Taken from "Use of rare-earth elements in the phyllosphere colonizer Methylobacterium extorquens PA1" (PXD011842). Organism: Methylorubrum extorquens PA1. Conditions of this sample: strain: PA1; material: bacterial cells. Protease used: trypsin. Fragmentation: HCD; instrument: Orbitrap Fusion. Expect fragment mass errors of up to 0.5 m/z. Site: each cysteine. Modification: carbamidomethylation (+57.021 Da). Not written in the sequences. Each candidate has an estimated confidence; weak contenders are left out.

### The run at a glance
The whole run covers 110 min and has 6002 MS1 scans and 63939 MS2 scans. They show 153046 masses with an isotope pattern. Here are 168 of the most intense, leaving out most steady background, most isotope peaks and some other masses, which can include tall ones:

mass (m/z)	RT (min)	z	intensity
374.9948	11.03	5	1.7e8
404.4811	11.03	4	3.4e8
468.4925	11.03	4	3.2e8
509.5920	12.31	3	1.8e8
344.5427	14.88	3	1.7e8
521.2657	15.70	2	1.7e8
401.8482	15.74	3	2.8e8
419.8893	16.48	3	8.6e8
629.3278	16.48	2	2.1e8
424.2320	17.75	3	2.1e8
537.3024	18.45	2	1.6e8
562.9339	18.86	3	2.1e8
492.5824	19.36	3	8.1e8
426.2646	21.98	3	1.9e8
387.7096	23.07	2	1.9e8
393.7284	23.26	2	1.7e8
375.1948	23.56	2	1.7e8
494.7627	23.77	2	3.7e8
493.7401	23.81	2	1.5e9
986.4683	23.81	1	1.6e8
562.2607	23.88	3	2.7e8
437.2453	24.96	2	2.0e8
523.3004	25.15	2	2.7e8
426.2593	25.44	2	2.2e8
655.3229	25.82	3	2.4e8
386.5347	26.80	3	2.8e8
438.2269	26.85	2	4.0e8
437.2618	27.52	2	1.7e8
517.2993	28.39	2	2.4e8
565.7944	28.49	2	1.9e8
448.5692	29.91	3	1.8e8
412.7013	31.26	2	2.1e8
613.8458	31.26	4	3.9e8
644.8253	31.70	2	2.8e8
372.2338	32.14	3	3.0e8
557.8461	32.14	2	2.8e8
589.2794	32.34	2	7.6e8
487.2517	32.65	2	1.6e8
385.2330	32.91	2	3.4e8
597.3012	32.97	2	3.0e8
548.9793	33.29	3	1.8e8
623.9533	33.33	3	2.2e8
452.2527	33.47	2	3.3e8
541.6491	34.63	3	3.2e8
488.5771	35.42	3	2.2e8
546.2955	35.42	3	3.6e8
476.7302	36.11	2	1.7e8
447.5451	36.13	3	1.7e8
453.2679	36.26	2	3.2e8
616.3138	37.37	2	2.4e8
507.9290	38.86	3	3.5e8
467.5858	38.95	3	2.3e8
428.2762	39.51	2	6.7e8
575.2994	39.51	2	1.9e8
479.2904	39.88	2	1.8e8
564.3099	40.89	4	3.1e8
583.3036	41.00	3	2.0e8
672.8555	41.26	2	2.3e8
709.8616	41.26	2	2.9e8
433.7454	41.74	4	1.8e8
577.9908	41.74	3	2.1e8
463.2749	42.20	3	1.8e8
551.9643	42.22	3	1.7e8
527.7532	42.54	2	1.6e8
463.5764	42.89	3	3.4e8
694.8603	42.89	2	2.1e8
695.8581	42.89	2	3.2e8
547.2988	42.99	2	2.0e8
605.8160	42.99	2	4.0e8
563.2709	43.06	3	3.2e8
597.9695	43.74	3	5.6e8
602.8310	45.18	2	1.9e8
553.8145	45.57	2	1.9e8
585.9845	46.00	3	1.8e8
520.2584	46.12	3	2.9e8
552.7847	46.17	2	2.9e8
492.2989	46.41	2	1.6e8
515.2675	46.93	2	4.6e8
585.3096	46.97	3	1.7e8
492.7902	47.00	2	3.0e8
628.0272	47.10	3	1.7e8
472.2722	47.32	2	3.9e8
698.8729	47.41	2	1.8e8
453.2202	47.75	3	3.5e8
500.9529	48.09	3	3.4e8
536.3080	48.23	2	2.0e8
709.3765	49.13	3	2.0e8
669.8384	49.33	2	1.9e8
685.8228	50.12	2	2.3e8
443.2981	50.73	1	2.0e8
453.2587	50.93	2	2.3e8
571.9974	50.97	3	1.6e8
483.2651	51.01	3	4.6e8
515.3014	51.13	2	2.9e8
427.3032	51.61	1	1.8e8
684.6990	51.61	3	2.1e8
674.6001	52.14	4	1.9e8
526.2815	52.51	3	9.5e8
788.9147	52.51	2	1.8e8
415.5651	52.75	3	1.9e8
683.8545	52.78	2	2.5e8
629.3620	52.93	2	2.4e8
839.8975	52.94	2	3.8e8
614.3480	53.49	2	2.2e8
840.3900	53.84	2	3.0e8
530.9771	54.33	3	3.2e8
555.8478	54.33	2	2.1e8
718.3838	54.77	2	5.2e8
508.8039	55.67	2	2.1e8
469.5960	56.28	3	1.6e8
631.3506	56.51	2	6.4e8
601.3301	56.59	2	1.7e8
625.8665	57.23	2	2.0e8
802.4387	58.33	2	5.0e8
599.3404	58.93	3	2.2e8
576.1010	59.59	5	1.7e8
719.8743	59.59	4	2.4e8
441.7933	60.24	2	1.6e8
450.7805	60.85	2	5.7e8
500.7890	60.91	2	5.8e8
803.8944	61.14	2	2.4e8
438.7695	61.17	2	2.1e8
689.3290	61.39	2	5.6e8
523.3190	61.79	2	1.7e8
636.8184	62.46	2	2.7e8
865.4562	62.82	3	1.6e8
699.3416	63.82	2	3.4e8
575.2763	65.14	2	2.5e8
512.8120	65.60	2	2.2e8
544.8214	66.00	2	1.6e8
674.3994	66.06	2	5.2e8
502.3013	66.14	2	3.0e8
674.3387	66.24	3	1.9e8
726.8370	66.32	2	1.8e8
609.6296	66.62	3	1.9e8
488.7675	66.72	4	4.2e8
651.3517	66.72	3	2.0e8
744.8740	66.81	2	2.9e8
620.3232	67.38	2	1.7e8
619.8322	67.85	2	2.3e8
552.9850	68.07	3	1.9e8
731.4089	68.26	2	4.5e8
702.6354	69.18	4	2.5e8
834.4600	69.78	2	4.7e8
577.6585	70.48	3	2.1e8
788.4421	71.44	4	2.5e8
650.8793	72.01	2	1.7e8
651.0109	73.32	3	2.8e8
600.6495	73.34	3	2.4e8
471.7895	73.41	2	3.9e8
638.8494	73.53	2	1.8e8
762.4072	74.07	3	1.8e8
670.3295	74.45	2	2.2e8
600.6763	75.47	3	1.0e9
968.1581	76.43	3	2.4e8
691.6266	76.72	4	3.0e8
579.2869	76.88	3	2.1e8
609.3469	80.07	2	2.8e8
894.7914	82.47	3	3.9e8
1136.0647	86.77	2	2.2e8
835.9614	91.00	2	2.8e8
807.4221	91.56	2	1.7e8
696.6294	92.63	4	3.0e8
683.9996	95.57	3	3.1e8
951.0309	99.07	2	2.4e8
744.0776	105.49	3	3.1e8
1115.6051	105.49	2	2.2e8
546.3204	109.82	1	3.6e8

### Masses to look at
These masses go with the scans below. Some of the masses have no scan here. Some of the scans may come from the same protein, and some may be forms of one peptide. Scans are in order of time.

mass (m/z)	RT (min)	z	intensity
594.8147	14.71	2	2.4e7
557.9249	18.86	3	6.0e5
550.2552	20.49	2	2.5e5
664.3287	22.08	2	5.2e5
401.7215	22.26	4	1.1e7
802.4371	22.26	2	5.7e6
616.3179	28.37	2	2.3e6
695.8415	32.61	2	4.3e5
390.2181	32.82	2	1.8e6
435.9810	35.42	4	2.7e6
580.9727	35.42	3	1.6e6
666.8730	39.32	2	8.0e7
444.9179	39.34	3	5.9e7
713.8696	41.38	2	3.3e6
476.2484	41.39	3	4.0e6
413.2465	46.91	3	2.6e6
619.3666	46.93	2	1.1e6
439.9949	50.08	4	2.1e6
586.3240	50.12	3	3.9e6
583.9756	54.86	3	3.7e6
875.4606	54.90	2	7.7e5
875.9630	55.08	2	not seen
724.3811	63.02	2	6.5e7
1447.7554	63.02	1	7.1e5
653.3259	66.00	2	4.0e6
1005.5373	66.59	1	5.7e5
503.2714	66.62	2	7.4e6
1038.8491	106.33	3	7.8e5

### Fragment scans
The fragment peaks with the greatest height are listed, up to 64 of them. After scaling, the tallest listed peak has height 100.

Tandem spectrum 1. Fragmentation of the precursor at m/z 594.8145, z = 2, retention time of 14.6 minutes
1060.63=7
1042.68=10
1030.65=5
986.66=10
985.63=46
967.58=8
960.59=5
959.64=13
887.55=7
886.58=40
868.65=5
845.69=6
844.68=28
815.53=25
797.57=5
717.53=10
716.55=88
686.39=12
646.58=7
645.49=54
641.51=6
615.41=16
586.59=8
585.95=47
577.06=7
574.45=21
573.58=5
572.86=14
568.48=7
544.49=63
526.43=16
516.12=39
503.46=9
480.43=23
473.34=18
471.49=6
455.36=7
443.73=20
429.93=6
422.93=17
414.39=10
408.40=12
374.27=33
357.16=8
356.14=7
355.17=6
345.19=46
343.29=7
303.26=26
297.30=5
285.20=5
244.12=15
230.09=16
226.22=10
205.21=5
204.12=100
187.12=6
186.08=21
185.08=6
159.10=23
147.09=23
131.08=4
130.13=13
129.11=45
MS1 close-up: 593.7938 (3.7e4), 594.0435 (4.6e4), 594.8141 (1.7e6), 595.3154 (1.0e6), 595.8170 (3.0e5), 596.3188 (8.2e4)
Sequence: TGADKAAAEAVGK, 0.99
From: Large ribosomal subunit protein uL18 (rplR, A9W4S4, Methylorubrum extorquens)
Fragment ions:
mz,ion
204.12,y2+
716.55,y8+
544.49,b6+ or y12++
645.49,y7+
585.95,precursor-H2O++
345.19,b4+
985.63,b11+
129.11,y1-H2O+
886.58,b10+
516.12,y11++
374.27,y4+
844.68,y9+
303.26,y3+
815.53,b9+
147.09,y1+
480.43,y10++
159.10,b2+
574.45,y6+
186.08,y2-H2O+
473.34,b5+
422.93,y9++
526.43,b6-H2O+
230.09,b3+
615.41,b7+
959.64,y10+
686.39,b8+
408.40,b9++
986.66,b11+ isotope
717.53,y8+ isotope
1042.68,b12+
503.46,y5+
357.16,y4-NH3+
967.58,b11-H2O+
887.55,b10+ isotope
455.36,b5-H2O+
646.58,y7+ isotope
845.69,y9+ isotope
285.20,y3-H2O+
868.65,b10-H2O+
1030.65,y11+
960.59,y10+ isotope
797.57,b9-H2O+

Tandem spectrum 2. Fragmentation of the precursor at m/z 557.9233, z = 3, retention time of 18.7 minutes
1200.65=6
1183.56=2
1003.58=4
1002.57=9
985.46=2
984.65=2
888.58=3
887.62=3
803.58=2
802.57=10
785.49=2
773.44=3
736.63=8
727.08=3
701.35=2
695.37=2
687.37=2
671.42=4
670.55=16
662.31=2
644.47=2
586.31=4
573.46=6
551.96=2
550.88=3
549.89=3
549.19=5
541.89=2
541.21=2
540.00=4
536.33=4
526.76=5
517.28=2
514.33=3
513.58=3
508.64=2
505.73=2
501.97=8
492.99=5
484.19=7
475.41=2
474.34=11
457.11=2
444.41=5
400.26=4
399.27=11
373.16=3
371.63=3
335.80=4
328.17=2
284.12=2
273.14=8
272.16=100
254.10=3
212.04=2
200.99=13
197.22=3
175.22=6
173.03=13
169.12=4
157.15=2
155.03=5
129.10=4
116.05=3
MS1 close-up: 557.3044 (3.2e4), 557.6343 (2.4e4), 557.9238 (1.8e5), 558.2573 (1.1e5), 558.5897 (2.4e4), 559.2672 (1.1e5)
Sequence: AESEREANDPVSDPR, 0.99
From: TetR family transcriptional regulator (KEC54_09415, A0AAX3WJY2, Methylorubrum extorquens)
Fragment ions:
mz,ion
272.16,y2+
670.55,y6+
200.99,b2+
173.03,a2+
399.27,b4-H2O+
474.34,y4+
1002.57,b9+
736.63,y13++
501.97,b9++
175.22,y1+
444.41,b8++
400.26,b4-H2O+ isotope
1003.58,b9+ isotope
671.42,y6+ isotope
335.80,y6++
773.44,b7+
887.62,b8+
475.41,y4+ isotope
785.49,y7+

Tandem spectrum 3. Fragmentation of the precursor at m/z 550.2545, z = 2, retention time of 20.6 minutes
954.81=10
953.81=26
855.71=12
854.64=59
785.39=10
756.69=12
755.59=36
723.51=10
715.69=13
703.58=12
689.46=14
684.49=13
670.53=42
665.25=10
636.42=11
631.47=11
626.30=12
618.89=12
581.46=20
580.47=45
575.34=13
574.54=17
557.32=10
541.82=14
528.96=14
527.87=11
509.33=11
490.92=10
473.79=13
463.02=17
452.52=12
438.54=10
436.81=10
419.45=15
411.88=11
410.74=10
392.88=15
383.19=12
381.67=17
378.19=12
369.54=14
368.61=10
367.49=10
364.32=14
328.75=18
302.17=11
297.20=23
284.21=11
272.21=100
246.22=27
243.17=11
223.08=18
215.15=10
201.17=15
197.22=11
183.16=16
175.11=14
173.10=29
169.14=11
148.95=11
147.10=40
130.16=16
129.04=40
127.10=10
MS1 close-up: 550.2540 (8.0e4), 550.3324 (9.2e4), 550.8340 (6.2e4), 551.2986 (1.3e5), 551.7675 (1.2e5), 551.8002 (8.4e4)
Compared with scan 2, the neutral mass is about 572.25 Da lighter. Recurring here: scan 2's y1+, y2+, y6+ and y7+. Moved by the same mass: scan 2's b7+ to 201.17 (b2+ here).
Sequence: EANDPVSDPR, 0.99
From: TetR family transcriptional regulator (KEC54_09415, A0AAX3WJY2, Methylorubrum extorquens)
Fragment ions:
mz,ion
272.21,y2+
670.53,y6+
173.10,a2+
297.20,b3-H2O+
183.16,b2-H2O+
201.17,b2+
175.11,y1+
626.30,b6+
509.33,b5-H2O+
785.39,y7+

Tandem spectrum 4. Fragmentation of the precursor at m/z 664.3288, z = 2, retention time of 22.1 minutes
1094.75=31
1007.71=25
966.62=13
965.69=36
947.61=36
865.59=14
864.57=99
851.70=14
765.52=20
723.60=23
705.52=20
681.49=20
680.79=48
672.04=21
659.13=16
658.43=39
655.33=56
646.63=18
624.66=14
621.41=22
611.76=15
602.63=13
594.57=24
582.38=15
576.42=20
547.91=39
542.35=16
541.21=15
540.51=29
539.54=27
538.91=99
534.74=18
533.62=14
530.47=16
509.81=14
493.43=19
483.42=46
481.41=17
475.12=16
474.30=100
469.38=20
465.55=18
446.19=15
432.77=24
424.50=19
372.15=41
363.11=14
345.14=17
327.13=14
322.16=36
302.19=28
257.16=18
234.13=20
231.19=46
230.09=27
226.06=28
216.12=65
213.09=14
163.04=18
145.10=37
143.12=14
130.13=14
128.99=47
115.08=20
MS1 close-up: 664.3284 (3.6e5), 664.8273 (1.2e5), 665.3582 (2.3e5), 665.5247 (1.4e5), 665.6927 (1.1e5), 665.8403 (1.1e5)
Sequence: AANDPKPAVTEAGS, 0.99
From: Response regulator transcription factor (KEC54_01000, A0AAX3WFP2, Methylorubrum extorquens)
Fragment ions:
mz,ion
864.57,b9+
655.33,precursor-H2O++
483.42,b10++
372.15,b4+
547.91,b11++
965.69,b10+
947.61,b10-H2O+
1094.75,b11+
469.38,b5+
765.52,b8+
115.08,a2+
234.13,y3+
163.04,y2+
257.16,b3+
143.12,b2+
865.59,b9+ isotope
363.11,y4+
966.62,b10+ isotope

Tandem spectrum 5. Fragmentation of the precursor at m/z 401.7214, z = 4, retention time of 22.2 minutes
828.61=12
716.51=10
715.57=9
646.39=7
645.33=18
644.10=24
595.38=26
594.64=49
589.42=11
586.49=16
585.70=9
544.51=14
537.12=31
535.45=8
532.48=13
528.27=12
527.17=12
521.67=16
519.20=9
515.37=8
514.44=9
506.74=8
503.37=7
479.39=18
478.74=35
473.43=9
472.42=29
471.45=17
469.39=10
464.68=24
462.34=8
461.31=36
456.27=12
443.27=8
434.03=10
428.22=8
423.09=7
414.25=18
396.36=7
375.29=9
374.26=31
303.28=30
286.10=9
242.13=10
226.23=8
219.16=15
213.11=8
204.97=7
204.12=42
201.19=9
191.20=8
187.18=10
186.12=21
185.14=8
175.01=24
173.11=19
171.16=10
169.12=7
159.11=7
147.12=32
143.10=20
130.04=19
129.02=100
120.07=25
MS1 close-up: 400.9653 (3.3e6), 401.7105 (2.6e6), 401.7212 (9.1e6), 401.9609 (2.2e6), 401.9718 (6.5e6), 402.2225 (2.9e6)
Against scan 1, the neutral mass is about 415.24 Da heavier. Shared peaks include that scan's y1+, y2+, y3+, y4+, y5+ and y8+.
Sequence: SSLKTGADKAAAEAVGK, 0.99
From: Large ribosomal subunit protein uL18 (rplR, A9W4S4, Methylorubrum extorquens)
Fragment ions:
mz,ion
129.02,y1-H2O+
594.64,y13++
204.12,y2+
147.12,y1+
374.26,y4+
303.28,y3+
175.01,b2+
186.12,y2-H2O+
645.33,y7+ or b7+
544.51,y12++
716.51,y8+
715.57,y15++
375.29,y4+ isotope
535.45,y12-H2O++
503.37,y5+

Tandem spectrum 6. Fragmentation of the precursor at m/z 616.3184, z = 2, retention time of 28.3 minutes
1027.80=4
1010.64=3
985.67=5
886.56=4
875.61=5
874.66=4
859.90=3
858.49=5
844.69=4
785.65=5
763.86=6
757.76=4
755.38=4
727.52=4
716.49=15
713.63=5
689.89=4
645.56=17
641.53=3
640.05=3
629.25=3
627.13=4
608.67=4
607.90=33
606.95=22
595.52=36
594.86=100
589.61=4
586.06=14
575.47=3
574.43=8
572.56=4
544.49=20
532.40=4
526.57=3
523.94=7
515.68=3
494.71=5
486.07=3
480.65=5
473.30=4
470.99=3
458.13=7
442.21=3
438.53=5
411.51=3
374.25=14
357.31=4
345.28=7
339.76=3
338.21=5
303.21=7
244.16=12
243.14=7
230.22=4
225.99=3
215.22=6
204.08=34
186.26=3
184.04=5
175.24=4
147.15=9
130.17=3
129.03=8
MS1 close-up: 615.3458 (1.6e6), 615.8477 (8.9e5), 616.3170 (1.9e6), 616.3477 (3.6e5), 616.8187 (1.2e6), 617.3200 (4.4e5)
Compared with scan 1, the neutral mass is about 43.01 Da heavier. Shared peaks include scan 1's y1+, y2+, y3+, y4+, y6+, y7+ and y8+. Moved by the same mass: that scan's b9+ to 858.49.
Sequence: [Carbamyl]-TGADKAAAEAVGK, 0.90
From: Large ribosomal subunit protein uL18 (rplR, A9W4S4, Methylorubrum extorquens)
Fragment ions:
mz,ion
204.08,y2+
544.49,y12++
645.56,y7+
716.49,y8+
374.25,y4+
147.15,y1+
129.03,y1-H2O+
574.43,y6+
303.21,y3+
184.04,b2-H2O+
858.49,b9+
357.31,y4-NH3+
575.47,y6+ isotope
1010.64,b11-H2O+

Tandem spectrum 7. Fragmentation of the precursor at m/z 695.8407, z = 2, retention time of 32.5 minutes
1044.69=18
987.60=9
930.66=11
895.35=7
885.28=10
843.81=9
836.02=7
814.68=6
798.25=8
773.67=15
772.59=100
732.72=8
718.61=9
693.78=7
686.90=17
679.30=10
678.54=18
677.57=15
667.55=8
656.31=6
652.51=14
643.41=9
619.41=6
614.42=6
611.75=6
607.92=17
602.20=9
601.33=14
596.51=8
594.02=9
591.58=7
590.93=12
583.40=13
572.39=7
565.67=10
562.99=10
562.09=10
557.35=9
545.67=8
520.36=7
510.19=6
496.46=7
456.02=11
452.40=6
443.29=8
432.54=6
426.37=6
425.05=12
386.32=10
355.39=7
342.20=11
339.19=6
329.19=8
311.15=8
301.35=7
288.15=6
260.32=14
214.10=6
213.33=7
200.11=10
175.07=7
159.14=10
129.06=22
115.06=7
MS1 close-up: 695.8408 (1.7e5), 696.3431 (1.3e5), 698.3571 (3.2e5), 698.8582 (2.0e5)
Sequence: TGTSGGSAPLGQAMR, 0.99
From: ATP synthase protein I (KEC54_17565, A0AAX3WAM7, Methylorubrum extorquens)
Fragment ions:
mz,ion
772.59,y7+
1044.69,y11+
686.90,precursor-H2O++
773.67,y7+ isotope
601.33,b8-H2O+
260.32,b3+
930.66,y9+
386.32,b5-H2O+
159.14,b2+
987.60,y10+
443.29,b6-H2O+
520.36,a7+
619.41,b8+

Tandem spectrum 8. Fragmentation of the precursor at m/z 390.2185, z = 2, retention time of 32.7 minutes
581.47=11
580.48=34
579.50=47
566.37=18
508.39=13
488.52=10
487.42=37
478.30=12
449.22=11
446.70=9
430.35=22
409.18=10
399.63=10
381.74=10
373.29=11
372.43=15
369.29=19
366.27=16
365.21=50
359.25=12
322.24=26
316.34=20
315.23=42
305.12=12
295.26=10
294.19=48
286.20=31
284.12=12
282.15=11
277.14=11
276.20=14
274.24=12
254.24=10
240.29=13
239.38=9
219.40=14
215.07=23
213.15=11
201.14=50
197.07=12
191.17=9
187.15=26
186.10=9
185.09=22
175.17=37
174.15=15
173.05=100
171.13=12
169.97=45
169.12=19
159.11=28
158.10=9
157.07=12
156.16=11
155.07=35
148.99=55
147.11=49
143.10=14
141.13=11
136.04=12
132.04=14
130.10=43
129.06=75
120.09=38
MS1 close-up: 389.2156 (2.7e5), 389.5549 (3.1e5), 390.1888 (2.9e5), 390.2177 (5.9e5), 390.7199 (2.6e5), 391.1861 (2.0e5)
Sequence: AETIAFK, 0.90
From: Ribosome-binding ATPase YchF (ychF, A0AAX3W8B4, Methylorubrum extorquens)
Fragment ions:
mz,ion
173.05,a2+
129.06,y1-H2O+
201.14,b2+
365.21,y3+
147.11,y1+
294.19,y2+
579.50,y5+
120.09,immonium F
366.27,y3+ isotope
276.20,y2-H2O+
478.30,y4+
284.12,b3-H2O+
274.24,a3+

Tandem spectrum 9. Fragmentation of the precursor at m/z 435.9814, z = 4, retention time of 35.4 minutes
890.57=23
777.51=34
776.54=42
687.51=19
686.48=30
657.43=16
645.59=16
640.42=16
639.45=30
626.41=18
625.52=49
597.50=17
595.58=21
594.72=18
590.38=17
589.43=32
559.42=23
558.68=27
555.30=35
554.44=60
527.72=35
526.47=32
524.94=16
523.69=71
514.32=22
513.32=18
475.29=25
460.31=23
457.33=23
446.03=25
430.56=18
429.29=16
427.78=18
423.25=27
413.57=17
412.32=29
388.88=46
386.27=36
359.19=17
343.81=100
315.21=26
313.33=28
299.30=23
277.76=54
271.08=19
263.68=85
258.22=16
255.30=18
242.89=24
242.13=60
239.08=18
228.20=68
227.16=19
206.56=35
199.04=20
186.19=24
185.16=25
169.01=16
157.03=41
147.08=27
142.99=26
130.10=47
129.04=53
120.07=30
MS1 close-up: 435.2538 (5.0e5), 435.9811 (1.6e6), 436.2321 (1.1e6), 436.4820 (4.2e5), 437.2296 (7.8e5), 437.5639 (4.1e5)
Sequence: GTRAPAAAGVIHTDFEK, 0.99
From: Ribosome-binding ATPase YchF (ychF, A0AAX3W8B4, Methylorubrum extorquens)
Fragment ions:
mz,ion
523.69,y9++
554.44,b6+
277.76,b6++
625.52,b7+
388.88,y6++
776.54,y6+
386.27,b4+
639.45,y5+
120.07,immonium F
313.33,b7++
423.25,y3+
315.21,b3+
626.41,b7+ isotope
594.72,y11++
597.50,a7+
640.42,y5+ isotope

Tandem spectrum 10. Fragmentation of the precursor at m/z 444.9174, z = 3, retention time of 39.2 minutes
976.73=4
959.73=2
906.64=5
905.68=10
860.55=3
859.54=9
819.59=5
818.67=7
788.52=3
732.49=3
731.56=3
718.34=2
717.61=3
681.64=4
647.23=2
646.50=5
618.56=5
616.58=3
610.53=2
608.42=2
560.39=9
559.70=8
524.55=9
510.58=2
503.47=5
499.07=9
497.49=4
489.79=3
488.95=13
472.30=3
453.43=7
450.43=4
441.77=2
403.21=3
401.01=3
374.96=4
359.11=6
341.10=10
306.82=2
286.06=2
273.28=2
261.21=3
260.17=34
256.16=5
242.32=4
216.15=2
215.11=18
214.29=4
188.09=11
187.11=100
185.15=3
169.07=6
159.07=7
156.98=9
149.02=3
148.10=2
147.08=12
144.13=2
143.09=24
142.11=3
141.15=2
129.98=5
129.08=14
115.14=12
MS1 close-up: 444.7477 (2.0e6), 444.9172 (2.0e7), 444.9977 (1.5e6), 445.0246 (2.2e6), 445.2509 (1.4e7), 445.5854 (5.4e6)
Sequence: TLAAASSLDKDLK, 0.99
From: Large ribosomal subunit protein uL18 (rplR, A9W4S4, Methylorubrum extorquens)
Fragment ions:
mz,ion
187.11,a2+
260.17,y2+
215.11,b2+
129.08,y1-H2O+
488.95,y9++
147.08,y1+
905.68,y8+
524.55,y10++
559.70,y11++
818.67,y7+
453.43,y8++
503.47,y4+
906.64,y8+ isotope
618.56,y5+
976.73,y9+
616.58,y12++
731.56,y6+

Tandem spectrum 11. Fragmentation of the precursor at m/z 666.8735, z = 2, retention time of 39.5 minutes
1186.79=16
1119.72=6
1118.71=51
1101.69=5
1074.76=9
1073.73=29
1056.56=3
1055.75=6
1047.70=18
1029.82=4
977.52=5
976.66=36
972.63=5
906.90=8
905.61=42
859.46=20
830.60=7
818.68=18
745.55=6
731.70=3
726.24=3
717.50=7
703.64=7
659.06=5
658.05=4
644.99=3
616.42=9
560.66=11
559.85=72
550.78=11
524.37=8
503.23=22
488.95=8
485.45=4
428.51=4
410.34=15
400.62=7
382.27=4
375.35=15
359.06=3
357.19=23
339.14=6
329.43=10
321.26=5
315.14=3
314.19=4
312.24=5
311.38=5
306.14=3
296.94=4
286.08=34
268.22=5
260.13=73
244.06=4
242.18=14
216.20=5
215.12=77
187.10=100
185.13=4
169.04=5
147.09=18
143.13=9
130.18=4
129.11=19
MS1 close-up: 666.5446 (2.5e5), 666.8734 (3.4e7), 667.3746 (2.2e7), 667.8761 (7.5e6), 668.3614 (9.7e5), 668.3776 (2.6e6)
The same neutral mass as scan 10, at another charge and at about the same time. The peaks in common include scan 10's y6+, y7+, y8+, y9+, y9++, y10++, y11++ and y12++.
Sequence: TLAAASSLDKDLK, 0.99
From: Large ribosomal subunit protein uL18 (rplR, A9W4S4, Methylorubrum extorquens)
Fragment ions:
mz,ion
187.10,a2+
215.12,b2+
260.13,y2+
559.85,y11++
1118.71,y11+
905.61,y8+
976.66,y9+
286.08,b3+
1073.73,b11+
357.19,b4+
503.23,y4+
129.11,y1-H2O+
1047.70,y10+
818.68,y7+
147.09,y1+
1186.79,b12+
375.35,y3+
410.34,b5-H2O+
242.18,y2-H2O+
329.43,a4+
616.42,y12++
1074.76,b11+ isotope
524.37,y10++
488.95,y9++
830.60,b9+
1055.75,b11-H2O+
1119.72,y11+ isotope
268.22,b3-H2O+
1101.69,y11-NH3+
977.52,y9+ isotope
485.45,y4-H2O+
428.51,b5+
658.05,precursor-H2O++
731.70,y6+

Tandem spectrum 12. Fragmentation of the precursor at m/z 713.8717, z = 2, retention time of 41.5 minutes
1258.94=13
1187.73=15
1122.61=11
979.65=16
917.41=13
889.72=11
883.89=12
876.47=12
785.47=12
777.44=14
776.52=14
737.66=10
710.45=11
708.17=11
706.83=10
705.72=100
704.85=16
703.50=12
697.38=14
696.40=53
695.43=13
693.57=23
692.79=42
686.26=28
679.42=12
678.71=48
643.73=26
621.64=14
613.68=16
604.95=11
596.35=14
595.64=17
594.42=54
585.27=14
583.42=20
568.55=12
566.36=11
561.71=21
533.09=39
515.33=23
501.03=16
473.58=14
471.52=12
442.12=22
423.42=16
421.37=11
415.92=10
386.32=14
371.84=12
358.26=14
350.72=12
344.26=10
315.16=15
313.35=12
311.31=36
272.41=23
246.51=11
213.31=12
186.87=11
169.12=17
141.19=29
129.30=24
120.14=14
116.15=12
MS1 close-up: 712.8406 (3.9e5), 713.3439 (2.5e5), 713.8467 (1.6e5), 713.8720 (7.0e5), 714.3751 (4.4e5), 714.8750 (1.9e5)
Against scan 9, the neutral mass is about 314.17 Da lighter. Shared peaks include that scan's y3+, y6+ and y11++. Moved by the same mass: that scan's b7+ to 311.31 (b4+ here).
Sequence: APAAAGVIHTDFEK, 0.90
From: Ribosome-binding ATPase YchF (ychF, A0AAX3W8B4, Methylorubrum extorquens)
Fragment ions:
mz,ion
594.42,y11++
678.71,y13++
311.31,b4+
141.19,a2+
129.30,y1-H2O+
169.12,b2+
704.85,precursor-H2O++
423.42,y3+
1187.73,y11+
776.52,y6+
120.14,immonium F
1258.94,y12+
889.72,b10+ or y7+
421.37,b6-H2O+

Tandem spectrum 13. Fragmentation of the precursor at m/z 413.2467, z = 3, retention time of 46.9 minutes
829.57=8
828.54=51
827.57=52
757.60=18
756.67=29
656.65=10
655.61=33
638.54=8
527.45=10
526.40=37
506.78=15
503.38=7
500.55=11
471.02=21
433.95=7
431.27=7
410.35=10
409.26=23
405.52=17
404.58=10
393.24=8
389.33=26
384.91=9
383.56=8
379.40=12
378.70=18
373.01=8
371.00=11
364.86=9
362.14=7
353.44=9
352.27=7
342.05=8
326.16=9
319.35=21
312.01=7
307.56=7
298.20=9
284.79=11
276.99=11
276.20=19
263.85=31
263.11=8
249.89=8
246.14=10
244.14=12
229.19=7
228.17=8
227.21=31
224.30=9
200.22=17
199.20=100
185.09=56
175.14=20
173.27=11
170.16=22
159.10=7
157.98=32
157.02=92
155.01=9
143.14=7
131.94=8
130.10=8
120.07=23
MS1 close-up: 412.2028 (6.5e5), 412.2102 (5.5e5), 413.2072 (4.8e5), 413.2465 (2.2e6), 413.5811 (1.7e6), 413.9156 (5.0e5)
Sequence: LLAIATEHLTR, 0.99
From: TetR family transcriptional regulator (KEC54_09415, A0AAX3WJY2, Methylorubrum extorquens)
Fragment ions:
mz,ion
199.20,a2+
827.57,y7+
526.40,y4+
655.61,y5+
227.21,b2+
263.85,y4++
389.33,y3+
471.02,y8++
175.14,y1+
276.20,y2+
378.70,y6++
656.65,y5+ isotope
527.45,y4+ isotope
298.20,b3+

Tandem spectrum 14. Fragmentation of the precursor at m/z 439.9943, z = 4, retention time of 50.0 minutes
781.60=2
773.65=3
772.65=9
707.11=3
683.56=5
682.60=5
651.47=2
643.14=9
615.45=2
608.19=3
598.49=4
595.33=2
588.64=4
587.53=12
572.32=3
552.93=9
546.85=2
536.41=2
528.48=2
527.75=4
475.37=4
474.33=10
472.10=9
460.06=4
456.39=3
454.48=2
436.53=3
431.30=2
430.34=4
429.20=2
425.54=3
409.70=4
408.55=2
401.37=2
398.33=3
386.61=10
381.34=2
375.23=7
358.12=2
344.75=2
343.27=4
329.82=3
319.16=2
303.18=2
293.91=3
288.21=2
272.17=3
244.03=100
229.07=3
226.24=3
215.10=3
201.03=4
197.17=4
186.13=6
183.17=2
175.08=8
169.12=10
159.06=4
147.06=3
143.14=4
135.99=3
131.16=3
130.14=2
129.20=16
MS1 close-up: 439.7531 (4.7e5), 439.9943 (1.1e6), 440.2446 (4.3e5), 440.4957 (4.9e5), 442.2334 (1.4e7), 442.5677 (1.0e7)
Compared with scan 1, this peptide measures about 568.33 Da heavier. Shared peaks include scan 1's b2+ and b7+. Shifted by that mass: that scan's y2+ to 772.65 (y7+ here).
Sequence: TGADKAAAEAVGKLVAER, 0.99
From: Large ribosomal subunit protein uL18 (rplR, A9W4S4, Methylorubrum extorquens)
Fragment ions:
mz,ion
587.53,y5+
386.61,y7++
474.33,y4+
472.10,y9++
552.93,y17+++
643.14,y13++
772.65,y7+
175.08,y1+
375.23,y3+
159.06,b2+
475.37,y4+ isotope
588.64,y5+ isotope
131.16,a2+
773.65,y7+ isotope
615.45,b7+

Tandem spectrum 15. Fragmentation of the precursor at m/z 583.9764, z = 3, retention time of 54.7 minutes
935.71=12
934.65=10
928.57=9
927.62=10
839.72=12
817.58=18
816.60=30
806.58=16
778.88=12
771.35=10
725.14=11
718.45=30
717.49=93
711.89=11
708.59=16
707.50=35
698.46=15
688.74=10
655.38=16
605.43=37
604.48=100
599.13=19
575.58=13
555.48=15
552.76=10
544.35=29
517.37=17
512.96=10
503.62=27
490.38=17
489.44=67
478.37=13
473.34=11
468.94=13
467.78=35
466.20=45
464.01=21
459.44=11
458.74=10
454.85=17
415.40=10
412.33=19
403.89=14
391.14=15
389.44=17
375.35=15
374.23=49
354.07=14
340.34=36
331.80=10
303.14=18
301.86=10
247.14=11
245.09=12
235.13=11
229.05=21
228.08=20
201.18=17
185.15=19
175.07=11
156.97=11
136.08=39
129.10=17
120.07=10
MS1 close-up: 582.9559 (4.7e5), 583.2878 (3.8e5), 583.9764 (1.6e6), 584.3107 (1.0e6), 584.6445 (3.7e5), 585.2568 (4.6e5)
Sequence: SSKQIYVQVIDDAAGR, 0.99
From: Large ribosomal subunit protein uL18 (rplR, A9W4S4, Methylorubrum extorquens)
Fragment ions:
mz,ion
604.48,y6+
717.49,y7+
489.44,y5+
374.23,y4+
136.08,immonium Y
605.43,y6+ isotope
707.50,b6+
467.78,b8++
718.45,y7+ isotope
816.60,y8+
544.35,b5+
303.14,b3+ or y3+
817.58,y8+ isotope
517.37,b9++
490.38,y5+ isotope
806.58,b7+
708.59,b6+ isotope
375.35,y4+ isotope
403.89,b7++
175.07,b2+ or y1+
934.65,b8+

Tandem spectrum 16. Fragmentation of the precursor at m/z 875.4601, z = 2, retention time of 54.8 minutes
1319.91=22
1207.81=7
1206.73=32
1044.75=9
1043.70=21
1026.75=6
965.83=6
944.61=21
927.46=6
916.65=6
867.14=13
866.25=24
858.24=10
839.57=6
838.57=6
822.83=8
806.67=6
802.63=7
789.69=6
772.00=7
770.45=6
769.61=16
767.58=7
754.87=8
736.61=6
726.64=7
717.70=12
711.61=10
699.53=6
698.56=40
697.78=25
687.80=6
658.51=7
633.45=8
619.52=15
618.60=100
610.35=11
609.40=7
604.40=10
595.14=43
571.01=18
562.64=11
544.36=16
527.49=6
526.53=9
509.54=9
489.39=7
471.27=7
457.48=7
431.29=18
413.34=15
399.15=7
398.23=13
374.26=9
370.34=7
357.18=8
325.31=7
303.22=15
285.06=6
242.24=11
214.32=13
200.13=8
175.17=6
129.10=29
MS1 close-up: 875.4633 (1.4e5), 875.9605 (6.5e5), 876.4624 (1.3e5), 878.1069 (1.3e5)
Same neutral mass as scan 15, in a different charge state and at about the same time. Shared peaks include that scan's b5+, b7+, y4+, y5+, y6+ and y7+.
Sequence: SSKQIYVQVIDDAAGR, 0.99
From: Large ribosomal subunit protein uL18 (rplR, A9W4S4, Methylorubrum extorquens)
Fragment ions:
mz,ion
595.14,y11-H2O++
1206.73,y11+
1319.91,y12+
944.61,y9+
1043.70,y10+
431.29,b4+
544.36,b5+
413.34,b4-H2O+
303.22,y3+ or b3+
214.32,y2-H2O+
717.70,y7+
604.40,y6+
374.26,y4+
526.53,b5-H2O+
1044.75,y10+ isotope
357.18,y4-NH3+
489.39,y5+
471.27,y5-H2O+
1207.81,y11+ isotope
806.67,b7+
927.46,y9-NH3+
789.69,b7-NH3+
916.65,b8-H2O+
1026.75,y10-NH3+

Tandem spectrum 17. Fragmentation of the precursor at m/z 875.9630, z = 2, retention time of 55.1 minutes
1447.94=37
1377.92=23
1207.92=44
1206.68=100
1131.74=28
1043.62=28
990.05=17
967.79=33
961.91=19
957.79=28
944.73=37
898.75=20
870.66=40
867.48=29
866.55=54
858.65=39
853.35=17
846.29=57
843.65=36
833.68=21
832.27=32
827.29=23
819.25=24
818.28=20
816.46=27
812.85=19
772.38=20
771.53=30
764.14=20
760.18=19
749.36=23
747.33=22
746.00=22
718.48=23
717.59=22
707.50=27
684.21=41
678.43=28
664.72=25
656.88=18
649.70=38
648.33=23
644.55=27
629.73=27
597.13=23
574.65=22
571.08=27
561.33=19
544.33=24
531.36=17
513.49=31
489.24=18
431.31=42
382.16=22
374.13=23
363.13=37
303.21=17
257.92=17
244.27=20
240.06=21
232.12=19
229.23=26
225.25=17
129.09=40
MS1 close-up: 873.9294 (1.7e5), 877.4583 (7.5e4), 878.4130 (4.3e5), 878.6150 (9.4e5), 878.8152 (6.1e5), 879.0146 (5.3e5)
Sequence: SSKQIYVQVIDDAAGR isolated at M+1, 0.99
From: Large ribosomal subunit protein uL18 (rplR, A9W4S4, Methylorubrum extorquens)
Fragment ions:
mz,ion
1206.68,y11+
866.55,precursor-H2O++
431.31,b4+
1447.94,y13+
944.73,y9+
832.27,y15++
1043.62,y10+
707.50,b6+
816.46,y8+
544.33,b5+
717.59,y7+
232.12,y2+
760.18,b14++
489.24,y5+
303.21,y3+ or b3+

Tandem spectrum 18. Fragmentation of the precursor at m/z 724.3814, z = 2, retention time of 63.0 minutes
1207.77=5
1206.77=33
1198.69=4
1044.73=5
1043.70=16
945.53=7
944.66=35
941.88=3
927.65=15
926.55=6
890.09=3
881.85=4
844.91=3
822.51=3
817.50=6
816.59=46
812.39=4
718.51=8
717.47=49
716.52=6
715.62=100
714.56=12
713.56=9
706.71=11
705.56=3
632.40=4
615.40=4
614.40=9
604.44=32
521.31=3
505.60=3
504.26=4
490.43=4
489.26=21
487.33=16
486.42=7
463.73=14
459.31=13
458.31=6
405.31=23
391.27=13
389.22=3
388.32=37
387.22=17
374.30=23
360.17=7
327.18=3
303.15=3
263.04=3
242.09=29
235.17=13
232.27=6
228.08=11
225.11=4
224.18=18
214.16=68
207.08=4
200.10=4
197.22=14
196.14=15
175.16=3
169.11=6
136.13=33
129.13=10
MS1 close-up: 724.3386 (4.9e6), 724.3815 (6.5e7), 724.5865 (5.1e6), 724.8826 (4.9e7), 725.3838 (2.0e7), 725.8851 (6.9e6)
Against scan 16, the neutral mass is about 302.16 Da lighter. Recurring here: that scan's y4+, y5+, y6+, y7+, y9+, y10+ and y11+. Moved by the same mass: scan 16's b7+ to 504.26 (b4+ here).
Sequence: QIYVQVIDDAAGR, 0.99
From: Large ribosomal subunit protein uL18 (rplR, A9W4S4, Methylorubrum extorquens)
Fragment ions:
mz,ion
715.62,precursor-H2O++
214.16,a2+ or y2-H2O+
717.47,y7+
816.59,y8+
388.32,b3-NH3+
944.66,y9+
136.13,immonium Y
1206.77,y11+
604.44,y6+
405.31,b3+
374.30,y4+
489.26,y5+
224.18,b2-H2O+
387.22,b3-H2O+
487.33,b4-NH3+
1043.70,y10+
927.65,y9-NH3+
714.56,b6-NH3+
713.56,b6-H2O+
614.40,b5-H2O+
718.51,y7+ isotope
486.42,b4-H2O+
945.53,y9+ isotope
926.55,y9-H2O+
232.27,y2+
817.50,y8+ isotope
1207.77,y11+ isotope
1044.73,y10+ isotope
504.26,b4+
490.43,y5+ isotope
1198.69,b11-H2O+
632.40,b5+
175.16,y1+
389.22,b3-NH3+ isotope

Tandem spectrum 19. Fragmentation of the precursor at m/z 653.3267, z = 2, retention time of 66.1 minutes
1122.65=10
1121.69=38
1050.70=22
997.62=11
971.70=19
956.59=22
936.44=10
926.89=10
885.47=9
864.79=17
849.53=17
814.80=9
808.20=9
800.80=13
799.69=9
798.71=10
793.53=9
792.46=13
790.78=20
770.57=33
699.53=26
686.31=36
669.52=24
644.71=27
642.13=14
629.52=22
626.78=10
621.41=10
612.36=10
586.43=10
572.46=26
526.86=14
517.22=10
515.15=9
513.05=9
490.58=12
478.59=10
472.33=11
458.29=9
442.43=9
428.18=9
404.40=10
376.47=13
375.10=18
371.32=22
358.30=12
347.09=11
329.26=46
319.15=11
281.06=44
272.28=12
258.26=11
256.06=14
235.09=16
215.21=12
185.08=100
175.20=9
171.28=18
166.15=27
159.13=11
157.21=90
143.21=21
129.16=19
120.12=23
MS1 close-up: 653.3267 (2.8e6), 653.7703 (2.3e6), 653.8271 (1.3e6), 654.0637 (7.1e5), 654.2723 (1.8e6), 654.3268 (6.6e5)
Sequence: ALADAAREGGLDF, 0.99
From: Large ribosomal subunit protein uL18 (rplR, A9W4S4, Methylorubrum extorquens)
Fragment ions:
mz,ion
185.08,b2+
157.21,a2+
281.06,y2+
1121.69,y11+
644.71,precursor-H2O++
166.15,y1+
669.52,b7+
120.12,immonium F
1050.70,y10+
371.32,b4+
798.71,b8+
442.43,b5+

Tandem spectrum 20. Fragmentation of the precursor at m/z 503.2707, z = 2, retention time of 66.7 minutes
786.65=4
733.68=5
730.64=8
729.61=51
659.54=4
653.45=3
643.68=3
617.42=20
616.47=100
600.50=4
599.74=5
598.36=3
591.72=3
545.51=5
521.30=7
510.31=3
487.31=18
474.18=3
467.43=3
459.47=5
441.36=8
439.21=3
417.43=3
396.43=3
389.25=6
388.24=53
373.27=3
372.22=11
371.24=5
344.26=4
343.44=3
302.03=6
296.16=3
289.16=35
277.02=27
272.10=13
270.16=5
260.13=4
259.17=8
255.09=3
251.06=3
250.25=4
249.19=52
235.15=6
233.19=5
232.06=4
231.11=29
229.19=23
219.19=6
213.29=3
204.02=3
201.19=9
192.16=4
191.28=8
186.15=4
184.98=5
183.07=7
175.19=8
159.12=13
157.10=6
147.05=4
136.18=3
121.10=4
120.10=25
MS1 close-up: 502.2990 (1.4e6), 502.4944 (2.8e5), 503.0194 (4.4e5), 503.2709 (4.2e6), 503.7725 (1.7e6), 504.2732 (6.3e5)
Sequence: EFLDLVNR, 0.99
From: Ribosome-binding ATPase YchF (ychF, A0AAX3W8B4, Methylorubrum extorquens)
Fragment ions:
mz,ion
616.47,y5+
388.24,y3+
249.19,a2+
729.61,y6+
289.16,y2+
277.02,b2+
120.10,immonium F
617.42,y5+ isotope
487.31,b4-H2O+
272.10,y2-NH3+
372.22,b3-H2O+
730.64,y6+ isotope
175.19,y1+
259.17,b2-H2O+
389.25,y3+ isotope
157.10,y1-H2O+
371.24,y3-NH3+
598.36,y5-H2O+
373.27,b3-H2O+ isotope

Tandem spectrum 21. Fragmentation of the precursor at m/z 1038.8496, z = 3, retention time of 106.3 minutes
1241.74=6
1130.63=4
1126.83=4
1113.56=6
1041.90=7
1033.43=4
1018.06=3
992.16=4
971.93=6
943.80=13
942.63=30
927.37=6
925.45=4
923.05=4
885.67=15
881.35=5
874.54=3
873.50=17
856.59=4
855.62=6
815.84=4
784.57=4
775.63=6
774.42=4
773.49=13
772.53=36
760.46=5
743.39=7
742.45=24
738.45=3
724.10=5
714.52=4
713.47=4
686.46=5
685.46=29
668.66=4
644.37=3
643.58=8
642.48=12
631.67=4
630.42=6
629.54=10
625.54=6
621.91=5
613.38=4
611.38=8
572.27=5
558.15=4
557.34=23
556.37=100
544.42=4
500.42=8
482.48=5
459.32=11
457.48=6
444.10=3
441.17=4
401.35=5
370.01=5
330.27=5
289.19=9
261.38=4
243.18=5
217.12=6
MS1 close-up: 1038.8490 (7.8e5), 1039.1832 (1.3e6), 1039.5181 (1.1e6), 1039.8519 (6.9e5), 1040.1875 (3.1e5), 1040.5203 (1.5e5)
Sequence: IESEIAVMPEADQAEFLEAVGLSEPGLNR, 0.99
From: Ribosome-binding ATPase YchF (ychF, A0AAX3W8B4, Methylorubrum extorquens)
Fragment ions:
mz,ion
556.37,y5+
772.53,y7+
942.63,y9+
685.46,y6+
742.45,b7+
557.34,y5+ isotope
873.50,b8+
885.67,y8+
943.80,y9+ isotope
773.49,y7+ isotope
459.32,y4+ or b4+
289.19,y2+
743.39,b7+ isotope
1241.74,y12+
330.27,b3+
686.46,y6+ isotope
243.18,b2+
714.52,a7+
544.42,a5+
874.54,b8+ isotope

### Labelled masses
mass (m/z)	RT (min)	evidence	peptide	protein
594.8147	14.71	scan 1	TGADKAAAEAVGK	rplR
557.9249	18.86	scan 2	AESEREANDPVSDPR	TetR family transcriptional regulator (A0AAX3WJY2)
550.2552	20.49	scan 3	EANDPVSDPR	TetR family transcriptional regulator (A0AAX3WJY2)
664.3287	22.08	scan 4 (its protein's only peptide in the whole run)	AANDPKPAVTEAGS	Response regulator transcription factor (A0AAX3WFP2) (rests on one peptide)
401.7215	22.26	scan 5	SSLKTGADKAAAEAVGK	rplR
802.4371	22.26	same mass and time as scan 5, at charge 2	SSLKTGADKAAAEAVGK	rplR
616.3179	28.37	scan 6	[Carbamyl]-TGADKAAAEAVGK	rplR
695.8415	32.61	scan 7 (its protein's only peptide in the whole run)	TGTSGGSAPLGQAMR	ATP synthase protein I (A0AAX3WAM7) (rests on one peptide)
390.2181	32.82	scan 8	AETIAFK	ychF
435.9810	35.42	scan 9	GTRAPAAAGVIHTDFEK	ychF
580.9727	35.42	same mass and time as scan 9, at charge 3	GTRAPAAAGVIHTDFEK	ychF
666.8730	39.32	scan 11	TLAAASSLDKDLK	rplR
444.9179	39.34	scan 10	TLAAASSLDKDLK	rplR
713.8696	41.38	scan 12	APAAAGVIHTDFEK	ychF
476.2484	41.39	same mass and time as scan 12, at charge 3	APAAAGVIHTDFEK	ychF
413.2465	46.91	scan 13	LLAIATEHLTR	TetR family transcriptional regulator (A0AAX3WJY2)
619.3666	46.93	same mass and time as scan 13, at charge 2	LLAIATEHLTR	TetR family transcriptional regulator (A0AAX3WJY2)
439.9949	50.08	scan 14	TGADKAAAEAVGKLVAER	rplR
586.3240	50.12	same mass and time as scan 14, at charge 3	TGADKAAAEAVGKLVAER	rplR
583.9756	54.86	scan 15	SSKQIYVQVIDDAAGR	rplR
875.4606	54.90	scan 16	SSKQIYVQVIDDAAGR	rplR
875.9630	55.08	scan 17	SSKQIYVQVIDDAAGR isolated at M+1	rplR
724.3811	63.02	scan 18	QIYVQVIDDAAGR	rplR
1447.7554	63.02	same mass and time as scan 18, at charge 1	QIYVQVIDDAAGR	rplR
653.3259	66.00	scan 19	ALADAAREGGLDF	rplR
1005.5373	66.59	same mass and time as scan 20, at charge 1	EFLDLVNR	ychF
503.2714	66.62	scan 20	EFLDLVNR	ychF
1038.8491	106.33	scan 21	IESEIAVMPEADQAEFLEAVGLSEPGLNR	ychF

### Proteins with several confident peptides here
- Scans 1, 5, 6, 10, 11, 14, 15, 16, 17, 18 and 19: 7 peptides of Large ribosomal subunit protein uL18 (rplR, A9W4S4, Methylorubrum extorquens). These scans cover residues 34-84 and 108-120 of its 120 residues.
- Scans 2, 3 and 13: 3 peptides of TetR family transcriptional regulator (KEC54_09415, A0AAX3WJY2, Methylorubrum extorquens). These scans cover residues 14-28 and 55-65 of its 243 residues.
- Scans 8, 9, 12, 20 and 21: 5 peptides of Ribosome-binding ATPase YchF (ychF, A0AAX3W8B4, Methylorubrum extorquens). These scans cover residues 161-168, 242-270, 300-316 and 321-327 of its 365 residues.